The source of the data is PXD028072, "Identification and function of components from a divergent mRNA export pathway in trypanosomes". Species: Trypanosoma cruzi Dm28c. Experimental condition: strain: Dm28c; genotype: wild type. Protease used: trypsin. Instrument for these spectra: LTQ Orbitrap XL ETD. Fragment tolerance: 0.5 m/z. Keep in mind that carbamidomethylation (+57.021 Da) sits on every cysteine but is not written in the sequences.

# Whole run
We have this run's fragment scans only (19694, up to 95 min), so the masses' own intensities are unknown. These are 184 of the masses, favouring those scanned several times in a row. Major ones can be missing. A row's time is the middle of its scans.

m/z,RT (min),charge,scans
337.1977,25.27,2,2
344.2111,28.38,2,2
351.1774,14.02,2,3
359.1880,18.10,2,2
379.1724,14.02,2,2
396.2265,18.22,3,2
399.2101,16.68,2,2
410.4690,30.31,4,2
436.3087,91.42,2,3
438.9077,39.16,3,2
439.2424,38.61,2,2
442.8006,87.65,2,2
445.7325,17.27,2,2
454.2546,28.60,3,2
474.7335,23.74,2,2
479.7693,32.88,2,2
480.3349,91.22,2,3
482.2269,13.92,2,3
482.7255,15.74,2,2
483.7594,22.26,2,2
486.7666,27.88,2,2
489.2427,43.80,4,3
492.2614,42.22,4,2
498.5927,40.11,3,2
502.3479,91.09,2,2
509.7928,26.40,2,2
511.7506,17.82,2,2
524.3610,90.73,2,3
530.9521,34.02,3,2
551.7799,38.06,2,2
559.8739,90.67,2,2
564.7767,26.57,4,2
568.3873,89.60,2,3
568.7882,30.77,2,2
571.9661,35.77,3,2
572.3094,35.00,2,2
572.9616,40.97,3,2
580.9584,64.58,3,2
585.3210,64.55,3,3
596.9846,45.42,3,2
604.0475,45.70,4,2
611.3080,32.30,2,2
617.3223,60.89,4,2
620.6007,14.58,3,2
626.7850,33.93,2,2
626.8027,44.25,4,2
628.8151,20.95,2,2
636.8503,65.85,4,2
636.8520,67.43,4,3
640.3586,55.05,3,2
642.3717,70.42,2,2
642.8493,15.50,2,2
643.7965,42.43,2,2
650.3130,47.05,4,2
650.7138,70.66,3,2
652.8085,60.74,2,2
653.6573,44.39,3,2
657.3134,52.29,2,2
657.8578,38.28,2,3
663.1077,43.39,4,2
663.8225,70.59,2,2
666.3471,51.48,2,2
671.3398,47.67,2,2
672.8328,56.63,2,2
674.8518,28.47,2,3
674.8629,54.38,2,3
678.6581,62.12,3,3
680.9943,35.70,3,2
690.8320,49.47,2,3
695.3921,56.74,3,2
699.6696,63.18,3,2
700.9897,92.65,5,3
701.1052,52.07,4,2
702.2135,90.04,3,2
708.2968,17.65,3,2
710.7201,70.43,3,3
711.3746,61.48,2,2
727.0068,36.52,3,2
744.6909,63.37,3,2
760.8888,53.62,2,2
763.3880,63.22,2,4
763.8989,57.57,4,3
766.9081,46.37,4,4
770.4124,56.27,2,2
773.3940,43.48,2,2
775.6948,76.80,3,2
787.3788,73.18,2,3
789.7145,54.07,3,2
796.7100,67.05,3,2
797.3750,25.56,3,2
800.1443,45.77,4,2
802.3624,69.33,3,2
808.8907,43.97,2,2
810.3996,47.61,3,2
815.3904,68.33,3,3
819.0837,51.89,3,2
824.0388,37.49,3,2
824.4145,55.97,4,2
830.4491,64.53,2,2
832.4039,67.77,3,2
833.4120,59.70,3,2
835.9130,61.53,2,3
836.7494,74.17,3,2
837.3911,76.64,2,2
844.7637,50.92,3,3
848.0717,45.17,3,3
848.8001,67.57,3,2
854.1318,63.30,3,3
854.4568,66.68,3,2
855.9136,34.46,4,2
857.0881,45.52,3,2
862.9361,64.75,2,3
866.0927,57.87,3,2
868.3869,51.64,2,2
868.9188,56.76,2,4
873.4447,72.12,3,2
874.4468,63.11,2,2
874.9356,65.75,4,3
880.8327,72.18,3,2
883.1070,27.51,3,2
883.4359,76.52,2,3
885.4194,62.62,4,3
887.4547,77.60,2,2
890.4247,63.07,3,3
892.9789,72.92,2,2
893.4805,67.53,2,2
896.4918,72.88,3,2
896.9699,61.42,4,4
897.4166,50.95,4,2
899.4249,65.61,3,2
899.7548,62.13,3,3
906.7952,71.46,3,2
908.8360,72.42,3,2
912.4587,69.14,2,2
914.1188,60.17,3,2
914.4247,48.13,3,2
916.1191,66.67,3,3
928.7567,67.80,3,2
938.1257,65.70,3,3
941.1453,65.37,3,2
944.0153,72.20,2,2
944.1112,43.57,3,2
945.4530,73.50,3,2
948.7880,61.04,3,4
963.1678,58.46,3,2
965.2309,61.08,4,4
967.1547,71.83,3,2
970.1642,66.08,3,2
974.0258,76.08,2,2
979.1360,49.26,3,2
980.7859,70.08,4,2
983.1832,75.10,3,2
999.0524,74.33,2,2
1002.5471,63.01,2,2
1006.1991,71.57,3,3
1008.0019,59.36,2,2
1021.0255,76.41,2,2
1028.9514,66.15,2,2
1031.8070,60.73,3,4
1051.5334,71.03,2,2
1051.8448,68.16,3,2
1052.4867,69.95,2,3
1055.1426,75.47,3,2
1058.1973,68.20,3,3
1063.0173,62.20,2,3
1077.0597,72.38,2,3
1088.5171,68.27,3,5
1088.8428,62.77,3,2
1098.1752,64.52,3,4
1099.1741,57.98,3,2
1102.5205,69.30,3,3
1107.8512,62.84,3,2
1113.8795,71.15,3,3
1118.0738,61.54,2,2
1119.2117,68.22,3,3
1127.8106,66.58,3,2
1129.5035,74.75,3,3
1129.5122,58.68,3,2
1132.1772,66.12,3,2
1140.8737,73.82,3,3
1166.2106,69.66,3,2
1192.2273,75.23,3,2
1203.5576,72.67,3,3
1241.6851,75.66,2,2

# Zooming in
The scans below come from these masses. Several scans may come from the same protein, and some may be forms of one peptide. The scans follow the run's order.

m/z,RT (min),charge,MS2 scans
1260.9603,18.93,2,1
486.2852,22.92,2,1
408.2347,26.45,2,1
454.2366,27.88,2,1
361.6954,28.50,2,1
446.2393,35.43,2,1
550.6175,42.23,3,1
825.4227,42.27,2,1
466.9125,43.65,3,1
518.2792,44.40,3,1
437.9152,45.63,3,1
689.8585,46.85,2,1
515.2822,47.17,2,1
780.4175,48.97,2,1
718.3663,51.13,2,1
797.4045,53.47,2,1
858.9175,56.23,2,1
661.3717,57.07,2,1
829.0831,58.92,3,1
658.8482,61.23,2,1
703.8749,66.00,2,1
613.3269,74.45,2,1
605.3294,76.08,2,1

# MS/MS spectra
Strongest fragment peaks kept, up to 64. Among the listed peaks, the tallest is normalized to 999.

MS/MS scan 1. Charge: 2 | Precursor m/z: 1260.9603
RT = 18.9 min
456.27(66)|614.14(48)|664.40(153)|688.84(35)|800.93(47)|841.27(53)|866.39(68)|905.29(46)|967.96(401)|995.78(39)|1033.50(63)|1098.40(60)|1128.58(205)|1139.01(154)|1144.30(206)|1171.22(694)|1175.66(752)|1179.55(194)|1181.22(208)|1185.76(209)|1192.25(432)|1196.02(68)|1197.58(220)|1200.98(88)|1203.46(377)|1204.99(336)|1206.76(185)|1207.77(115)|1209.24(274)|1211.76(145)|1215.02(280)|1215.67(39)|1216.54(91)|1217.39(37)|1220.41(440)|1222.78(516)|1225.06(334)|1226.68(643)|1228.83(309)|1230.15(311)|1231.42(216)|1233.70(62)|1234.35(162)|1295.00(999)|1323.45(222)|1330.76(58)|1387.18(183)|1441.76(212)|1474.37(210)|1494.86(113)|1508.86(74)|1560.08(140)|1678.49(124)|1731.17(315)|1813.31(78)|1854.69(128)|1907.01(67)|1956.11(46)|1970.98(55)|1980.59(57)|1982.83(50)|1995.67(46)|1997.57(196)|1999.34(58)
Matched peaks: none made
Assignment: no peptide assigned

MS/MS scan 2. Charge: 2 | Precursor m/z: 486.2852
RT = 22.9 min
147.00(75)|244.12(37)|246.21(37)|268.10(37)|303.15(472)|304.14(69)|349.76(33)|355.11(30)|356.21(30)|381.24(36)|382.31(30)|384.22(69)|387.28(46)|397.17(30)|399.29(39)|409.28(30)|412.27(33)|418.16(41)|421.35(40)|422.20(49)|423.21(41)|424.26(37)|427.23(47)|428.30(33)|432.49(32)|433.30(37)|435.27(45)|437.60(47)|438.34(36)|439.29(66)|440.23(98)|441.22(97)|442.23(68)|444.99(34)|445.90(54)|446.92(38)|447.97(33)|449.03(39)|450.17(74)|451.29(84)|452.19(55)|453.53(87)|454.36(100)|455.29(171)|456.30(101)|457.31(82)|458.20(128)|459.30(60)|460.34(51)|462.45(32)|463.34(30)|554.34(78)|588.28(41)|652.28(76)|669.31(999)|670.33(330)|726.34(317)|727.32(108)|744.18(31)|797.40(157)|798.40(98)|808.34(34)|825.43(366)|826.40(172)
Matched peaks: 147.00 y(1) +K; 246.21 y(2) +V; 303.15 y(3) +G; 418.16 y(4) +D; 588.28 y(6) +VA; 384.22 b(3) +RQV; 554.34 b(5) +VA; 669.31 b(6) +D; 726.34 b(7) +G; 825.43 b(8) +V; 268.10 b(2)-NH3; 652.28 b(6)-NH3; 808.34 b(8)-NH3; 356.21 a(3); 455.29 a(4); 797.40 y(8)-H2O or a(8); 670.33 b(6) 13C; 727.32 b(7) 13C; 826.40 b(8) 13C
Assignment: RQVVADGVK (0.95)
Source protein: Putative 60S ribosomal protein L9 (C3747_104g112, A0A2V2ULX3)

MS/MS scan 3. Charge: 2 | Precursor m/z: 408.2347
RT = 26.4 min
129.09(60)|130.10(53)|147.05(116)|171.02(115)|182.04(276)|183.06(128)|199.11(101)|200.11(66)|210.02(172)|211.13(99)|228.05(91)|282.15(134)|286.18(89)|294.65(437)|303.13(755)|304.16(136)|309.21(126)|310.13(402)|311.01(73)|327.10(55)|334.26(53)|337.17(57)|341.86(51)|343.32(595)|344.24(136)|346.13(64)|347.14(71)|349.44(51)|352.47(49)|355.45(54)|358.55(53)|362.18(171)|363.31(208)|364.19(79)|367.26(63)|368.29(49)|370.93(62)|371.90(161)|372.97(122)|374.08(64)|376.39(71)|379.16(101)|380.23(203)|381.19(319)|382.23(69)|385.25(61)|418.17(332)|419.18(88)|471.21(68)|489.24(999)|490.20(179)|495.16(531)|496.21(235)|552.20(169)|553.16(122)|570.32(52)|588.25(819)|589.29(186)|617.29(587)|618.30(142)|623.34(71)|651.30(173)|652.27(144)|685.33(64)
Relative to scan 2, the neutral mass is about 156.10 Da lighter. Recurring here: that scan's y(1), y(3), y(4) and y(6). Shifted by that mass: scan 2's b(3) to 228.05 (b(2) here).
Matched peaks: 147.05 y(1) +K; 303.13 y(3) +GV; 418.17 y(4) +D; 489.24 y(5) +A; 588.25 y(6) +V; 294.65 y(6) 2+; 228.05 b(2) +QV; 327.10 b(3) +V; 129.09 y(1)-H2O; 471.21 y(5)-H2O; 210.02 b(2)-H2O; 309.21 b(3)-H2O; 310.13 b(3)-NH3; 380.23 b(4)-H2O; 495.16 b(5)-H2O; 552.20 b(6)-H2O; 651.30 b(7)-H2O; 419.18 y(4) 13C; 490.20 y(5) 13C; 589.29 y(6) 13C
Assignment: QVVADGVK (0.99)
Source protein: Putative 60S ribosomal protein L9 (C3747_104g112, A0A2V2ULX3)

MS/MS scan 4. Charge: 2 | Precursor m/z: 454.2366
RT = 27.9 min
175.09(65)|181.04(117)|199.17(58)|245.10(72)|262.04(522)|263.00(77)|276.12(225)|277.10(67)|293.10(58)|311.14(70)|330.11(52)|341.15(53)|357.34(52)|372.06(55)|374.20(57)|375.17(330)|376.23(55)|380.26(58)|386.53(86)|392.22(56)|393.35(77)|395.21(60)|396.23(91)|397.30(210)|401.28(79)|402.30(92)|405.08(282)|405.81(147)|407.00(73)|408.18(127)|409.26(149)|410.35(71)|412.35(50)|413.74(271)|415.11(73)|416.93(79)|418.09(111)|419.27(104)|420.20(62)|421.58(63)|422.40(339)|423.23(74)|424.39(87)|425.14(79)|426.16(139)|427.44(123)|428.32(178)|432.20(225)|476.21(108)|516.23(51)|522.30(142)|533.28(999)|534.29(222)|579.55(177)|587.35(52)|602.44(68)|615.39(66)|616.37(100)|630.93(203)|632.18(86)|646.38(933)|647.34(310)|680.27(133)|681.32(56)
Matched peaks: 175.09 y(1) +R; 276.12 y(2) +T; 432.20 y(4) +GV; 533.28 y(5) +T; 646.38 y(6) +I; 397.30 y(7) 2+ +M(ox); 262.04 b(2) +NM(ox); 476.21 b(4) +IT; 245.10 b(2)-NH3; 375.17 y(3) or b(3); 534.29 y(5) 13C; 647.34 y(6) 13C
Assignment: NM(ox)ITGVTR (0.99)
Source protein: Putative 60S ribosomal protein L9 (C3747_104g112, A0A2V2ULX3)

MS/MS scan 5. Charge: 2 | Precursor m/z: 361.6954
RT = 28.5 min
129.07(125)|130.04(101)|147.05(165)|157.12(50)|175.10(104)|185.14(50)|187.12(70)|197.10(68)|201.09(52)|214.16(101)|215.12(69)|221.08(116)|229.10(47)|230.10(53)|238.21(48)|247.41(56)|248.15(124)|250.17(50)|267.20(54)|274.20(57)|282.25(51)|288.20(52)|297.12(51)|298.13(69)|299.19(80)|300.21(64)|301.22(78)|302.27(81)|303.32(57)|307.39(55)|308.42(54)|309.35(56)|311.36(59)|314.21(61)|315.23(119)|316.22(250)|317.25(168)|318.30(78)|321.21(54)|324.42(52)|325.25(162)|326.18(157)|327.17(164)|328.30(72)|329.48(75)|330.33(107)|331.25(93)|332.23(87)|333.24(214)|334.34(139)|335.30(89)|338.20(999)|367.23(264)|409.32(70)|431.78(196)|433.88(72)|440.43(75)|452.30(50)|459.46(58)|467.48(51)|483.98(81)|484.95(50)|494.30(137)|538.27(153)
Matched peaks: none made
Assignment: no reliable match

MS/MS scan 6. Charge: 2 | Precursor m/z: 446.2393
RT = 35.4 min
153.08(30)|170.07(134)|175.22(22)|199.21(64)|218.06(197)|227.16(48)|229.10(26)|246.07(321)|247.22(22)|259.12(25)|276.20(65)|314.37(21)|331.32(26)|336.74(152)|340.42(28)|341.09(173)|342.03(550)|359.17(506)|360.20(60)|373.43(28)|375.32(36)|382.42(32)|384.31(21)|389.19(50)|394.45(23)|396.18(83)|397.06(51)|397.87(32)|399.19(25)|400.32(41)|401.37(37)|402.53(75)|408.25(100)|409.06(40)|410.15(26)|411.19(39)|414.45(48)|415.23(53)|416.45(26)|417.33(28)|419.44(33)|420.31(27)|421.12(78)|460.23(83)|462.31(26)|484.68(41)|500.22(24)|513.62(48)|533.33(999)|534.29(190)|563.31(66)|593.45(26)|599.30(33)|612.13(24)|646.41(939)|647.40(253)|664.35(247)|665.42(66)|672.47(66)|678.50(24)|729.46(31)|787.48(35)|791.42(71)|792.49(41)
Relative to scan 4, the neutral mass is about 15.99 Da lighter. Recurring here: that scan's y(1), y(2), y(5) and y(6). Shifted by that mass: scan 4's b(2) to 246.07, b(4) to 460.23.
Matched peaks: 175.22 y(1) +R; 276.20 y(2) +T; 375.32 y(3) +V; 533.33 y(5) +TG; 646.41 y(6) +I; 246.07 b(2) +NM; 359.17 b(3) +I; 460.23 b(4) +T; 259.12 y(2)-NH3; 415.23 y(4)-NH3; 229.10 b(2)-NH3; 341.09 b(3)-H2O; 500.22 b(5)-NH3; 599.30 b(6)-NH3; 218.06 a(2); 360.20 b(3) 13C; 534.29 y(5) 13C; 647.40 y(6) 13C
Assignment: NMITGVTR (0.99)
Source protein: Putative 60S ribosomal protein L9 (C3747_104g112, A0A2V2ULX3)

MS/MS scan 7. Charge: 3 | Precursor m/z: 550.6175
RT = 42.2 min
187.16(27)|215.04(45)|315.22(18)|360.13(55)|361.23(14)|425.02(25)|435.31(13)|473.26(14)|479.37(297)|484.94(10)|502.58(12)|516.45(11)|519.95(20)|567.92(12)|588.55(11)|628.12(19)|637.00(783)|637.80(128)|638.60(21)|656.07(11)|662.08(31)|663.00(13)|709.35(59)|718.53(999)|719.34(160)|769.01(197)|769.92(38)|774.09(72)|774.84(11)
Matched peaks: 637.00 y(11) 2+; 425.02 y(11) 3+; 718.53 y(12) 2+ +Y; 479.37 y(12) 3+; 769.01 y(13) 2+ +T; 215.04 b(2) +IT; 709.35 y(12)-H2O 2+; 187.16 a(2)
Assignment: ITYPEDVEVSVKDR (0.90)
Source protein: Putative 60S ribosomal protein L9 (C3747_104g112, A0A2V2ULX3)

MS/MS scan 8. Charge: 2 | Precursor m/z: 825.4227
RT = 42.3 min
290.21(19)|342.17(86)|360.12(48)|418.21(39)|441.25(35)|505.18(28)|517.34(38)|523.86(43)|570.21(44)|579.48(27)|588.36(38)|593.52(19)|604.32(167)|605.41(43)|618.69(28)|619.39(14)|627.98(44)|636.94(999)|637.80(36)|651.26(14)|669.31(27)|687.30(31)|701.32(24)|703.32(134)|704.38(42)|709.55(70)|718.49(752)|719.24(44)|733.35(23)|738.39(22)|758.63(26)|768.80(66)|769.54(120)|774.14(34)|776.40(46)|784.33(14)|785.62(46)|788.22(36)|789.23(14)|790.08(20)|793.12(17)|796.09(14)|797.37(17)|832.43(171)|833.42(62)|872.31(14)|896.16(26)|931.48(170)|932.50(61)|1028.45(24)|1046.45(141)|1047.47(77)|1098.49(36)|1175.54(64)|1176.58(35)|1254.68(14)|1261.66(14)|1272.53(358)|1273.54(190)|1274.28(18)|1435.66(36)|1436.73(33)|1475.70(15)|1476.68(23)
Same neutral mass as scan 7, at another charge and at about the same time. Recurring here: scan 7's y(11) 2+, y(12) 2+ and y(13) 2+.
Matched peaks: 418.21 y(3) +KDR; 517.34 y(4) +V; 703.32 y(6) +VS; 832.43 y(7) +E; 931.48 y(8) +V; 523.86 y(9) 2+ +D; 1175.54 y(10) +E; 588.36 y(10) 2+; 1272.53 y(11) +P; 636.94 y(11) 2+; 1435.66 y(12) +Y; 718.49 y(12) 2+; 768.80 y(13) 2+ +T; 719.24 b(6); 1475.70 b(13); 360.12 b(3)-H2O; 701.32 b(6)-H2O; 604.32 y(5) or b(5); 1046.45 y(9) or b(9); 704.38 y(6) 13C; 833.42 y(7) 13C; 932.50 y(8) 13C; 1176.58 y(10) 13C; 1273.54 y(11) 13C; 1436.73 y(12) 13C
Assignment: ITYPEDVEVSVKDR (0.99)
Source protein: Putative 60S ribosomal protein L9 (C3747_104g112, A0A2V2ULX3)

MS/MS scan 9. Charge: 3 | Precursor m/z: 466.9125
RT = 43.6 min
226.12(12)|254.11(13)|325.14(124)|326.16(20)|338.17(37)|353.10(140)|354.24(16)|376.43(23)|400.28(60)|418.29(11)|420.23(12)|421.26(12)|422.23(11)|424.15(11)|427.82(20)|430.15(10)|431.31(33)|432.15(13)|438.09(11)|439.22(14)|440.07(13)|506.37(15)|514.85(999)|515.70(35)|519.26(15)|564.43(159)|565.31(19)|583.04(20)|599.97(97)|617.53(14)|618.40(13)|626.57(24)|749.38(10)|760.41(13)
Matched peaks: 514.85 y(8) 2+; 564.43 y(9) 2+ +V; 599.97 y(10) 2+ +A; 400.28 y(10) 3+; 353.10 b(4)-H2O; 354.24 b(4)-H2O 13C
Assignment: EAAVMHQLCLVK (0.99)
Source protein: Putative 60S ribosomal protein L9 (C3747_104g112, A0A2V2ULX3)

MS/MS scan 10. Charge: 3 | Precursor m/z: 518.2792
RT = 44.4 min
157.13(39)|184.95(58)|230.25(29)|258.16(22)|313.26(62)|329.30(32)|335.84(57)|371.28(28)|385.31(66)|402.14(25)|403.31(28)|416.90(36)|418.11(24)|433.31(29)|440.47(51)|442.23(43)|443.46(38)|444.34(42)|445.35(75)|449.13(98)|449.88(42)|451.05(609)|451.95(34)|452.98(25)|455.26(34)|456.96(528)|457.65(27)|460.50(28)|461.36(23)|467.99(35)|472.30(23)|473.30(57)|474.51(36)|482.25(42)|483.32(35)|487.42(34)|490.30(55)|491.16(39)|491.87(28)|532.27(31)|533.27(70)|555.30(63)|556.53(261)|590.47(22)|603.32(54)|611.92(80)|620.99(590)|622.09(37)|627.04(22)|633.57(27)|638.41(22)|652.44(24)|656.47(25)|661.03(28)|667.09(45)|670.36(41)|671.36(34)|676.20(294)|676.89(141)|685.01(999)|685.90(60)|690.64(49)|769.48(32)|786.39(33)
Matched peaks: 533.27 y(5); 670.36 y(6) +H; 769.48 y(7) +V; 449.13 y(8) 2+ +Q; 556.53 y(10) 2+ +LT; 620.99 y(11) 2+ +E; 685.01 y(12) 2+ +Q; 456.96 y(12) 3+; 313.26 b(3) +AIQ; 555.30 b(5) +EL; 676.20 y(12)-H2O 2+ or y(12)-NH3 2+
Assignment: AIQELTQVHGFGPR (0.99)
Source protein: DNA polymerase (TCDM_04366, V5BGW3)

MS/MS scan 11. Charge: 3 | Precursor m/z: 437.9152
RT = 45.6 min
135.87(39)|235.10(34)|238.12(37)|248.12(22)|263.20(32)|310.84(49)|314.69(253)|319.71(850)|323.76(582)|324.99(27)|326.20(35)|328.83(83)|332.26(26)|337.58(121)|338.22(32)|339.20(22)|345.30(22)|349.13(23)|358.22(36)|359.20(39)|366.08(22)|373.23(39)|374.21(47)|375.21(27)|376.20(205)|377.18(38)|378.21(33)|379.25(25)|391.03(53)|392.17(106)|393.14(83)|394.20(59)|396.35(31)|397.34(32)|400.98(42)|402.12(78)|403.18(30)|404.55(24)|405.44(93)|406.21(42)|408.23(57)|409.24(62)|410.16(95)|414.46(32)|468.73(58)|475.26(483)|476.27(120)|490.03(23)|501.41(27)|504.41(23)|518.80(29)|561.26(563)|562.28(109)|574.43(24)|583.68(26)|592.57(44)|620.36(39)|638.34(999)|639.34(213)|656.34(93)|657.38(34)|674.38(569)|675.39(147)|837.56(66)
Matched peaks: 376.20 y(3) +QTK; 475.26 y(4) +V; 638.34 y(5) +Y; 319.71 y(5) 2+; 518.80 y(9) 2+; 504.41 b(4); 561.26 b(5) +G; 674.38 b(6) +I; 337.58 b(6) 2+; 837.56 b(7) +Y; 468.73 b(8) 2+ +V; 358.22 y(3)-H2O; 359.20 y(3)-NH3; 656.34 b(6)-H2O; 328.83 b(6)-H2O 2+; 410.16 b(7)-H2O 2+; 377.18 y(3) 13C; 476.27 y(4) 13C; 562.28 b(5) 13C; 639.34 y(5) 13C; 675.39 b(6) 13C
Assignment: KFLDGIYVQTK (0.98)
Source protein: Putative 60S ribosomal protein L9 (C3747_104g112, A0A2V2ULX3)

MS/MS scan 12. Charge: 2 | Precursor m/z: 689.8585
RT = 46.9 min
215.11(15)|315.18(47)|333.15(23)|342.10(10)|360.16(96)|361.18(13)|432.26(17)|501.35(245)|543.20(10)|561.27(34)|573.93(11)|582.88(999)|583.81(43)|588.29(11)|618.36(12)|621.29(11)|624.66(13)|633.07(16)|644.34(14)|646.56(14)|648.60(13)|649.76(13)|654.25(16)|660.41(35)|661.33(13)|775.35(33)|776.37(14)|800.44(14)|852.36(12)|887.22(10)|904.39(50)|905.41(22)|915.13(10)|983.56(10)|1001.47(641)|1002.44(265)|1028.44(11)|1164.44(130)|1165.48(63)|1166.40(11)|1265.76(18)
Relative to scan 8, this peptide measures about 271.13 Da lighter. Shifted by that mass: that scan's y(6) to 432.26 (y(4) here), y(7) to 561.27 (y(5) here), y(8) to 660.41 (y(6) here), y(10) to 904.39 (y(8) here), y(11) to 1001.47 (y(9) here).
Matched peaks: 333.15 y(3) +SVK; 432.26 y(4) +V; 561.27 y(5) +E; 660.41 y(6) +V; 775.35 y(7) +D; 904.39 y(8) +E; 1001.47 y(9) +P; 501.35 y(9) 2+; 1164.44 y(10) +Y; 582.88 y(10) 2+; 315.18 y(3)-H2O; 360.16 b(3)-H2O; 361.18 b(3)-H2O 13C; 661.33 y(6) 13C; 776.37 y(7) 13C; 905.41 y(8) 13C; 1002.44 y(9) 13C; 1165.48 y(10) 13C
Assignment: ITYPEDVEVSVK (0.99)
Source protein: Putative 60S ribosomal protein L9 (C3747_104g112, A0A2V2ULX3)

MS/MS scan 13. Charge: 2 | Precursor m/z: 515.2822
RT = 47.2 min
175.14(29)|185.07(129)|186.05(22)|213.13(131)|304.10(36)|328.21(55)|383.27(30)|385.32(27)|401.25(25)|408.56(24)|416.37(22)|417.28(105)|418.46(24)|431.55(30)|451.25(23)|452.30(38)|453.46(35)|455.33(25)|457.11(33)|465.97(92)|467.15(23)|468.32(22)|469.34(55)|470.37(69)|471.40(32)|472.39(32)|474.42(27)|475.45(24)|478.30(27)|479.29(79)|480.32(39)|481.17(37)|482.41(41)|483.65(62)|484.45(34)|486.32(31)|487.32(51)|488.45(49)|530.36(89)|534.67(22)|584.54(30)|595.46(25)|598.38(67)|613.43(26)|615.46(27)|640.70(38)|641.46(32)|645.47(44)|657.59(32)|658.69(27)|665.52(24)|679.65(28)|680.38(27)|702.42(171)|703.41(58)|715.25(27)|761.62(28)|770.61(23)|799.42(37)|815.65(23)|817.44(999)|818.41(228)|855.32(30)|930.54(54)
Matched peaks: 175.14 y(1) +R; 304.10 y(2) +E; 417.28 y(3) +L; 530.36 y(4) +I; 645.47 y(5) +D; 702.42 y(6) +G; 817.44 y(7) +D; 930.54 y(8) +L; 465.97 y(8) 2+; 213.13 b(2) +VL; 328.21 b(3) +D; 385.32 b(4) +G; 613.43 b(6) +DI; 799.42 y(7)-H2O; 185.07 a(2); 418.46 y(3) 13C; 703.41 y(6) 13C; 818.41 y(7) 13C
Assignment: VLDGDILER (0.99)
Source protein: Uncharacterized protein (TCDM_11268, V5AKG4)

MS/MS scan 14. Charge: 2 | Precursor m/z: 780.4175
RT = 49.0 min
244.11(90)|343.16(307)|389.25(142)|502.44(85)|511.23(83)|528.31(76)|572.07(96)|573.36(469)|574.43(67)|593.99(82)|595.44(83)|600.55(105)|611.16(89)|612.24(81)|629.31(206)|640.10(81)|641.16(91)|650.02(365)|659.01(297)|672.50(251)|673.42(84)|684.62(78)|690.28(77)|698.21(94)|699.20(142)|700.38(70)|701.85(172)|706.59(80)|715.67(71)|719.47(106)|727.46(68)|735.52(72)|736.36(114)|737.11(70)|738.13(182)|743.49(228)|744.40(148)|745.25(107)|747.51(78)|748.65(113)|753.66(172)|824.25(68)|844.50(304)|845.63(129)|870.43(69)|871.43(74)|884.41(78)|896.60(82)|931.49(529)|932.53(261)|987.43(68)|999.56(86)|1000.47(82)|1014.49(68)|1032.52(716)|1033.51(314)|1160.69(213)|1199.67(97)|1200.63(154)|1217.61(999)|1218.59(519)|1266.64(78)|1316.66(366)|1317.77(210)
Matched peaks: 389.25 y(3) +LEK; 502.44 y(4) +L; 573.36 y(5) +A; 672.50 y(6) +V; 743.49 y(7) +A; 844.50 y(8) +T; 931.49 y(9) +S; 1032.52 y(10) +T; 1160.69 y(11) +Q; 1217.61 y(12) +G; 1316.66 y(13) +V; 659.01 y(13) 2+; 244.11 b(2) +NE; 343.16 b(3) +V; 528.31 b(5) +GQ; 629.31 b(6) +T; 987.43 b(10); 1014.49 y(10)-H2O; 1199.67 y(12)-H2O; 1200.63 y(12)-NH3; 650.02 y(13)-H2O 2+; 511.23 b(5)-NH3; 699.20 b(7)-NH3; 870.43 b(9)-H2O; 871.43 b(9)-NH3; 1266.64 b(13)-H2O; 574.43 y(5) 13C; 673.42 y(6) 13C; 700.38 b(7)-NH3 13C; 845.63 y(8) 13C; 932.53 y(9) 13C; 1033.51 y(10) 13C; 1218.59 y(12) 13C; 1317.77 y(13) 13C
Assignment: NEVGQTSTAVALLEK (0.99)
Source protein: Uncharacterized protein (TCDM_04830, V5BFE8)

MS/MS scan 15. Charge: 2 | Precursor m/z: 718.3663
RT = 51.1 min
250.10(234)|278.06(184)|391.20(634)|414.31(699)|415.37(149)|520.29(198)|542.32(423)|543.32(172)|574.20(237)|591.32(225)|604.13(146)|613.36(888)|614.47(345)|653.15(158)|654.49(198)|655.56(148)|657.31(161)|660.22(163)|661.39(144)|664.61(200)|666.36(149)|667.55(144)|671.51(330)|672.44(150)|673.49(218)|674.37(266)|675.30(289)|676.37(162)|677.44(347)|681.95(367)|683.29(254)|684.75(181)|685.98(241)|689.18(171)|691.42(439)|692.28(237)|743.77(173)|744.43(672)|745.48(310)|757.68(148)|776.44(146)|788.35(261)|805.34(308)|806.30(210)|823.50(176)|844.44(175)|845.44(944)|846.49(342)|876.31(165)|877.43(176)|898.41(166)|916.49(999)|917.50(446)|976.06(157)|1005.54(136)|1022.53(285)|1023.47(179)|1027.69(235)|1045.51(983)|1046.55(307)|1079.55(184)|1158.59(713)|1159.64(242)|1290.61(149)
Matched peaks: 414.31 y(4); 542.32 y(5) +Q; 613.36 y(6) +A; 744.43 y(7) +M; 845.44 y(8) +T; 916.49 y(9) +A; 1045.51 y(10) +E; 1158.59 y(11) +L; 278.06 b(2) +NY; 391.20 b(3) +L; 520.29 b(4) +E; 591.32 b(5) +A; 823.50 b(7) +TM; 1022.53 b(9) +AQ; 1079.55 b(10) +G; 574.20 b(5)-NH3; 674.37 b(6)-H2O; 675.30 b(6)-NH3; 805.34 b(7)-H2O; 876.31 b(8)-H2O; 877.43 b(8)-NH3; 250.10 a(2); 415.37 y(4) 13C; 543.32 y(5) 13C; 614.47 y(6) 13C; 676.37 b(6)-NH3 13C; 745.48 y(7) 13C; 846.49 y(8) 13C; 917.50 y(9) 13C; 1023.47 b(9) 13C; 1046.55 y(10) 13C; 1159.64 y(11) 13C
Assignment: NYLEATMAQGPLK (0.99)
Source protein: DNA polymerase (TCDM_04366, V5BGW3)

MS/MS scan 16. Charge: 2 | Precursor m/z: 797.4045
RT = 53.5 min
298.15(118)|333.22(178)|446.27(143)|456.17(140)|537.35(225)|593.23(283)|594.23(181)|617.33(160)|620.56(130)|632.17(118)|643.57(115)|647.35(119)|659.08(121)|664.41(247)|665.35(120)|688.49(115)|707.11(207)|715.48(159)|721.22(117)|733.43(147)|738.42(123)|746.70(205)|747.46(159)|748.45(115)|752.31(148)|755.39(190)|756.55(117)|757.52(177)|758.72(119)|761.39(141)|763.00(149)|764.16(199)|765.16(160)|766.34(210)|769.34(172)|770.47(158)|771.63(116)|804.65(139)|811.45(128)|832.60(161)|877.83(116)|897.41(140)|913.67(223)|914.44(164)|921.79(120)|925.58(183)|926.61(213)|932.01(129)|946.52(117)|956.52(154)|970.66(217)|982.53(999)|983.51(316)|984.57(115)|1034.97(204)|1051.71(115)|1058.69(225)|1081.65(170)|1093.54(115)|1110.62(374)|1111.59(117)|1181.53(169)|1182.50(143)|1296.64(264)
Matched peaks: 333.22 y(3) +GTR; 446.27 y(4) +I; 593.23 y(5) +F; 664.41 y(6) +A; 811.45 y(7) +F; 925.58 y(8) +N; 982.53 y(9) +G; 1110.62 y(10) +Q; 1181.53 y(11) +A; 1296.64 y(12) +D; 298.15 b(3) +TPV; 647.35 y(6)-NH3; 1093.54 y(10)-NH3; 766.34 b(8)-NH3; 456.17 a(5); 755.39 a(8); 665.35 y(6) 13C; 983.51 y(9) 13C; 1111.59 y(10) 13C; 1182.50 y(11) 13C
Assignment: TPVDAQGNFAFIGTR (0.99)
Source protein: ERGIC and golgi family 3 (TCDM_08584, V5BGJ7)

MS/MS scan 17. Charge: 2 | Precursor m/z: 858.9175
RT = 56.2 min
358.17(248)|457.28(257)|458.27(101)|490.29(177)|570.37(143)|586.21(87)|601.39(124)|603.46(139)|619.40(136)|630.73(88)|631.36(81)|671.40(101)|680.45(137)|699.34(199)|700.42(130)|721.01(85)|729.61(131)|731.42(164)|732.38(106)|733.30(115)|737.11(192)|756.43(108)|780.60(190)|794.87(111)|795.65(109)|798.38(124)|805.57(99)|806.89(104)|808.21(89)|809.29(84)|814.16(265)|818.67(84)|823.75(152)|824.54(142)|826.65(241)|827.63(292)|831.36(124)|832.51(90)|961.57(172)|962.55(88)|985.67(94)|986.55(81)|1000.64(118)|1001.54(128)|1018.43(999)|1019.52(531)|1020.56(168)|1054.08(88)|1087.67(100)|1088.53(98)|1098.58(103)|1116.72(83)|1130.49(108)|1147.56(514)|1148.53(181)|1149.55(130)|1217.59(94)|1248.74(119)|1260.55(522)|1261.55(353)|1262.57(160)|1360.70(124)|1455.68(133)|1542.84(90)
Matched peaks: 490.29 y(4); 619.40 y(5) +E; 732.38 y(6) +L; 961.57 y(8) +ND; 1018.43 y(9) +G; 1147.56 y(10) +E; 1260.55 y(11) +L; 680.45 y(12) 2+ +V; 737.11 y(13) 2+ +L; 358.17 b(3) +DEL; 457.28 b(4) +V; 570.37 b(5) +L; 699.34 b(6) +E; 756.43 b(7) +G; 1098.58 b(10) +NDL; 1455.68 b(13) +EEV; 1542.84 b(14) +S; 1130.49 y(10)-NH3; 671.40 a(6); 458.27 b(4) 13C; 962.55 y(8) 13C; 1019.52 y(9) 13C; 1148.53 y(10) 13C; 1261.55 y(11) 13C
Assignment: DELVLEGNDLEEVSR (0.99)
Source protein: Putative 60S ribosomal protein L9 (C3747_104g112, A0A2V2ULX3)

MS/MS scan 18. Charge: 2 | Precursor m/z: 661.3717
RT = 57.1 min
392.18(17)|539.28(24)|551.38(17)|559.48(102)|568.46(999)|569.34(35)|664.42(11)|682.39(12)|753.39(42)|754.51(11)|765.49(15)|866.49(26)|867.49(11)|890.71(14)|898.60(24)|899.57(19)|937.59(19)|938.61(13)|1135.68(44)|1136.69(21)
Matched peaks: 392.18 y(4); 539.28 y(5) +F; 753.39 y(7) +LT; 866.49 y(8) +L; 1135.68 y(11) +PTA; 568.46 y(11) 2+; 569.34 b(6); 682.39 b(7) +L; 559.48 y(11)-H2O 2+; 664.42 b(7)-H2O; 765.49 b(8)-H2O; 754.51 y(7) 13C; 867.49 y(8) 13C; 1136.69 y(11) 13C
Assignment: SVPTALLTFTGSK (0.99)
Source protein: DNA polymerase (TCDM_04366, V5BGW3)

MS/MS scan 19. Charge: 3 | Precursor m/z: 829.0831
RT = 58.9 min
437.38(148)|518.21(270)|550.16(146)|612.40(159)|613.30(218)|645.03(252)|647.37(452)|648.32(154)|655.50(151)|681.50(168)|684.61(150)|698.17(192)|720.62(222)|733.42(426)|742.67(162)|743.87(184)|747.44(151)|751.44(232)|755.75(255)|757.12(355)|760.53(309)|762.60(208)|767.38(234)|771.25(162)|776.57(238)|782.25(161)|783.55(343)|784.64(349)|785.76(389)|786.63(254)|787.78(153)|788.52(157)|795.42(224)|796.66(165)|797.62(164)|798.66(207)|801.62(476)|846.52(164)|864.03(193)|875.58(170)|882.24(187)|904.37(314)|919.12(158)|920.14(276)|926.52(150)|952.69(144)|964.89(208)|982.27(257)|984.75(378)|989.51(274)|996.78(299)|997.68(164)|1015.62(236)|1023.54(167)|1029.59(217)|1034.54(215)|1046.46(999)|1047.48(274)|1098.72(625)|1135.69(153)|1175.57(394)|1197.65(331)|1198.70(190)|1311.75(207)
Matched peaks: 518.21 y(4); 647.37 y(5) +E; 760.53 y(6) +L; 875.58 y(7) +D; 989.51 y(8) +N; 1046.46 y(9) +G; 1175.57 y(10) +E; 645.03 y(11) 2+ +L; 757.12 y(20) 3+; 613.30 b(6); 1197.65 b(11); 720.62 b(13) 2+ +LE; 920.14 b(17) 2+; 984.75 b(18) 2+ +E; 1098.72 b(20) 2+ +EV; 648.32 y(5) 13C; 1047.48 y(9) 13C; 1198.70 b(11) 13C
Assignment: TDPTVVKDELVLEGNDLEEVS(fo)R (0.35)
Source protein: Putative 60S ribosomal protein L9 (C3747_104g112, A0A2V2ULX3), if the peptide is right

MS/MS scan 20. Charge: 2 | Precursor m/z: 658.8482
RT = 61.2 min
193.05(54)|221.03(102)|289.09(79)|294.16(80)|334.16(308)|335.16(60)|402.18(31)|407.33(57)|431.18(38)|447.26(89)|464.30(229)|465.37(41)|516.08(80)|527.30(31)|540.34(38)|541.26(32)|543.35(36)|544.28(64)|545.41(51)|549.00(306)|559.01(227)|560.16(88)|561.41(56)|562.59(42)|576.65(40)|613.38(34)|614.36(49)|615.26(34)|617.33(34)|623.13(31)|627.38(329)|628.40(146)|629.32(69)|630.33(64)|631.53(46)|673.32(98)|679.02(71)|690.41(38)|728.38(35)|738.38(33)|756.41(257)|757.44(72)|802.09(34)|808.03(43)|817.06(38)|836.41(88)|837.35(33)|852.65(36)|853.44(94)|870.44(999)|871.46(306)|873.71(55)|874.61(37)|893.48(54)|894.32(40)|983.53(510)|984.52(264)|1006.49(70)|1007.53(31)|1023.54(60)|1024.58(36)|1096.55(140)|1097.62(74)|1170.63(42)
Matched peaks: 294.16 y(2) +FK; 407.33 y(3) +L; 464.30 y(4) +G; 627.38 y(5) +Y; 756.41 y(6) +E; 870.44 y(7) +N; 983.53 y(8) +L; 1096.55 y(9) +L; 549.00 y(9) 2+; 221.03 b(2) +GY; 334.16 b(3) +L; 447.26 b(4) +L; 690.41 b(6) +NE; 853.44 b(7) +Y; 1023.54 b(9) +GL; 1170.63 b(10) +F; 738.38 y(6)-H2O; 543.35 b(5)-H2O; 544.28 b(5)-NH3; 673.32 b(6)-NH3; 836.41 b(7)-NH3; 893.48 b(8)-NH3; 1006.49 b(9)-NH3; 193.05 a(2); 465.37 y(4) 13C; 628.40 y(5) 13C; 757.44 y(6) 13C; 837.35 b(7)-NH3 13C; 871.46 y(7) 13C; 984.52 y(8) 13C; 1007.53 b(9)-NH3 13C; 1024.58 b(9) 13C; 1097.62 y(9) 13C
Assignment: GYLLNEYGLFK (0.99)
Source protein: DNA polymerase (TCDM_04366, V5BGW3)

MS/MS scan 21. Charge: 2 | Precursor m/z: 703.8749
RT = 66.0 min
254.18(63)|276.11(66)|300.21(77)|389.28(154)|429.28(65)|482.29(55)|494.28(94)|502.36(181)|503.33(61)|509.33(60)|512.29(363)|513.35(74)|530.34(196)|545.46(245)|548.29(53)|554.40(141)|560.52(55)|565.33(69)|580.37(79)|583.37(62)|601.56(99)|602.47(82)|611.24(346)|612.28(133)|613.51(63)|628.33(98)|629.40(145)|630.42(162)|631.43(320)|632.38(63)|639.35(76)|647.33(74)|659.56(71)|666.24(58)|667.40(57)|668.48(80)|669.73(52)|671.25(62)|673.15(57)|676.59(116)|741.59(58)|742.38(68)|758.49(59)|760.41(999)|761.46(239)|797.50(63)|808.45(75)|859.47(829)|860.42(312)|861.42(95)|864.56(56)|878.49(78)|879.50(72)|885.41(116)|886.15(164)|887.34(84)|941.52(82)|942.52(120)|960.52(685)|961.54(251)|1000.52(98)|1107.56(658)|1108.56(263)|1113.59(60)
Matched peaks: 276.11 y(2) +EK; 389.28 y(3) +I; 502.36 y(4) +L; 631.43 y(5) +E; 760.41 y(6) +E; 859.47 y(7) +V; 960.52 y(8) +T; 1107.56 y(9) +F; 554.40 y(9) 2+; 611.24 y(10) 2+ +I; 639.35 y(11) 2+ +G; 300.21 b(3) +EGI; 548.29 b(5) +FT; 647.33 b(6) +V; 742.38 y(6)-H2O; 942.52 y(8)-H2O; 545.46 y(9)-H2O 2+; 429.28 b(4)-H2O; 530.34 b(5)-H2O; 629.40 b(6)-H2O; 758.49 b(7)-H2O; 1000.52 b(9)-H2O; 1113.59 b(10)-H2O; 503.33 y(4) 13C; 632.38 y(5) 13C; 761.46 y(6) 13C; 860.42 y(7) 13C; 961.54 y(8) 13C; 1108.56 y(9) 13C
Assignment: EGIFTVEELIEK (0.99)
Source protein: DNA polymerase (TCDM_04366, V5BGW3)

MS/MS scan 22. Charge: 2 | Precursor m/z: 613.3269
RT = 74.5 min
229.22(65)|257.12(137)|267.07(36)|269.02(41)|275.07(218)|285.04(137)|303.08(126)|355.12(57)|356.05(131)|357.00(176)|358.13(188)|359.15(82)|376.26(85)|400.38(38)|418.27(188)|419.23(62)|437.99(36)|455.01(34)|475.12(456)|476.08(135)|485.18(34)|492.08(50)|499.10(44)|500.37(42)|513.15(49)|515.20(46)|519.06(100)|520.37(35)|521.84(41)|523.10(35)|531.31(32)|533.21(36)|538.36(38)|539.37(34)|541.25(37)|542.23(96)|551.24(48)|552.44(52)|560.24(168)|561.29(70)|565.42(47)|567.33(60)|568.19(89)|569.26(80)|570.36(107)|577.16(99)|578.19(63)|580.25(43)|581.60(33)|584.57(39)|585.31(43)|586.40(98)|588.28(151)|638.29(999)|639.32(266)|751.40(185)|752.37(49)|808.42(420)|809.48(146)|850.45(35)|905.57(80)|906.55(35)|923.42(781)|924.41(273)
Relative to scan 11, the neutral mass is about 86.08 Da lighter. Shared peaks include that scan's y(3) and y(5). Moved by the same mass: scan 11's b(4) to 418.27 (b(3) here), b(5) to 475.12 (b(4) here), b(6) to 588.28 (b(5) here).
Matched peaks: 376.26 y(3) +QTK; 638.29 y(5) +YV; 751.40 y(6) +I; 808.42 y(7) +G; 923.42 y(8) +D; 303.08 b(2) +(ac)-FL; 418.27 b(3) +D; 475.12 b(4) +G; 588.28 b(5) +I; 850.45 b(7) +YV; 358.13 y(3)-H2O; 285.04 b(2)-H2O; 275.07 a(2); 560.24 a(5); 419.23 b(3) 13C; 476.08 b(4) 13C; 639.32 y(5) 13C; 752.37 y(6) 13C; 809.48 y(7) 13C; 924.41 y(8) 13C
Assignment: (ac)-FLDGIYVQTK (0.80)
Source protein: Putative 60S ribosomal protein L9 (C3747_104g112, A0A2V2ULX3), if the peptide is right

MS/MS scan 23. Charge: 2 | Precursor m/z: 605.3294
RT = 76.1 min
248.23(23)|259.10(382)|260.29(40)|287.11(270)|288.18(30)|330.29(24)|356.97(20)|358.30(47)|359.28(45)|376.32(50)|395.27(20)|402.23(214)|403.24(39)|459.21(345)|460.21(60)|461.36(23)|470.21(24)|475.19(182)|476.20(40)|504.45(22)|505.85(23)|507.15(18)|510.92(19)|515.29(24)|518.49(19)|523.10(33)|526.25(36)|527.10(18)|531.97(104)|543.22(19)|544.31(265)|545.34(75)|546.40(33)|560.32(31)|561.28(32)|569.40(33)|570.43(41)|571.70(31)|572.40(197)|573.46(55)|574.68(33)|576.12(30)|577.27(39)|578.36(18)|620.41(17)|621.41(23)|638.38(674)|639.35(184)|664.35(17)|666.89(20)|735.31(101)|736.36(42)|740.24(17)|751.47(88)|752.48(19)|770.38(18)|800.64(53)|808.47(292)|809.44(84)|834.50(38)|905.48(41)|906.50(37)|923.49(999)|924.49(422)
Compared with scan 11, this peptide measures about 102.08 Da lighter. Shared peaks include scan 11's y(4) and y(5). Shifted by that mass: that scan's b(4) to 402.23 (b(3) here), b(5) to 459.21 (b(4) here), b(6) to 572.40 (b(5) here), b(7) to 735.31 (b(6) here).
Matched peaks: 248.23 y(2) +TK; 475.19 y(4) +VQ; 638.38 y(5) +Y; 751.47 y(6) +I; 808.47 y(7) +G; 923.49 y(8) +D; 287.11 b(2) +(+26)-FL; 402.23 b(3) +D; 459.21 b(4) +G; 572.40 b(5) +I; 735.31 b(6) +Y; 834.50 b(7) +V; 358.30 y(3)-H2O; 621.41 y(5)-NH3; 905.48 y(8)-H2O; 259.10 a(2); 544.31 a(5); 403.24 b(3) 13C; 460.21 b(4) 13C; 476.20 y(4) 13C; 573.46 b(5) 13C; 639.35 y(5) 13C; 736.36 b(6) 13C; 752.48 y(6) 13C; 809.44 y(7) 13C; 924.49 y(8) 13C
Assignment: (+26)-FLDGIYVQTK (0.90)
Source protein: Putative 60S ribosomal protein L9 (C3747_104g112, A0A2V2ULX3)

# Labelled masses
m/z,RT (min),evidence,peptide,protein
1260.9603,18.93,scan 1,no label,-
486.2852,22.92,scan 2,RQVVADGVK,Putative 60S ribosomal protein L9 (A0A2V2ULX3)
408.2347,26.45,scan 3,QVVADGVK,Putative 60S ribosomal protein L9 (A0A2V2ULX3)
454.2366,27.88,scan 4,NM(ox)ITGVTR,Putative 60S ribosomal protein L9 (A0A2V2ULX3)
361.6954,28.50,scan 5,no label,-
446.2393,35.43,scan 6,NMITGVTR,Putative 60S ribosomal protein L9 (A0A2V2ULX3)
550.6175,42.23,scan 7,ITYPEDVEVSVKDR,Putative 60S ribosomal protein L9 (A0A2V2ULX3)
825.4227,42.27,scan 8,ITYPEDVEVSVKDR,Putative 60S ribosomal protein L9 (A0A2V2ULX3)
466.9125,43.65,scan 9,EAAVMHQLCLVK,Putative 60S ribosomal protein L9 (A0A2V2ULX3)
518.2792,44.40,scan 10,AIQELTQVHGFGPR,DNA polymerase (V5BGW3)
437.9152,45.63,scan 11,KFLDGIYVQTK,Putative 60S ribosomal protein L9 (A0A2V2ULX3)
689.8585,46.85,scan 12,ITYPEDVEVSVK,Putative 60S ribosomal protein L9 (A0A2V2ULX3)
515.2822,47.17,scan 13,VLDGDILER,Uncharacterized protein (V5AKG4)
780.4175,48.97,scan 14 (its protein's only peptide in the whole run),NEVGQTSTAVALLEK,Uncharacterized protein (V5BFE8) (rests on one peptide)
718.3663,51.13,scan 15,NYLEATMAQGPLK,DNA polymerase (V5BGW3)
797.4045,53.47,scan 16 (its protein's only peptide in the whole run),TPVDAQGNFAFIGTR,ERGIC and golgi family 3 (V5BGJ7) (rests on one peptide)
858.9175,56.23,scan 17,DELVLEGNDLEEVSR,Putative 60S ribosomal protein L9 (A0A2V2ULX3)
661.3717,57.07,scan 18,SVPTALLTFTGSK,DNA polymerase (V5BGW3)
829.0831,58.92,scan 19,TDPTVVKDELVLEGNDLEEVS(fo)R (only a guess),"Putative 60S ribosomal protein L9 (A0A2V2ULX3), if the peptide is right"
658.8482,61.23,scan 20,GYLLNEYGLFK,DNA polymerase (V5BGW3)
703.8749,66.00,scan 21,EGIFTVEELIEK,DNA polymerase (V5BGW3)
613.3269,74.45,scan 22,(ac)-FLDGIYVQTK (uncertain),"Putative 60S ribosomal protein L9 (A0A2V2ULX3), if the peptide is right"
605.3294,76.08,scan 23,(+26)-FLDGIYVQTK,Putative 60S ribosomal protein L9 (A0A2V2ULX3)

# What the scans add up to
- Scans 2, 3, 4, 6, 7, 8, 9, 11, 12, 17 and 23: 9 peptides of Putative 60S ribosomal protein L9 (C3747_104g112, A0A2V2ULX3). These scans cover residues 9-22, 77-84, 121-129, 140-166 and 172-182 of its 189 residues. Scans 19 and 22 may belong here too.
- Scans 10, 15, 18, 20 and 21: 5 peptides of DNA polymerase (TCDM_04366, V5BGW3). These scans cover residues 97-110, 119-130, 230-242, 275-287 and 301-311 of its 403 residues.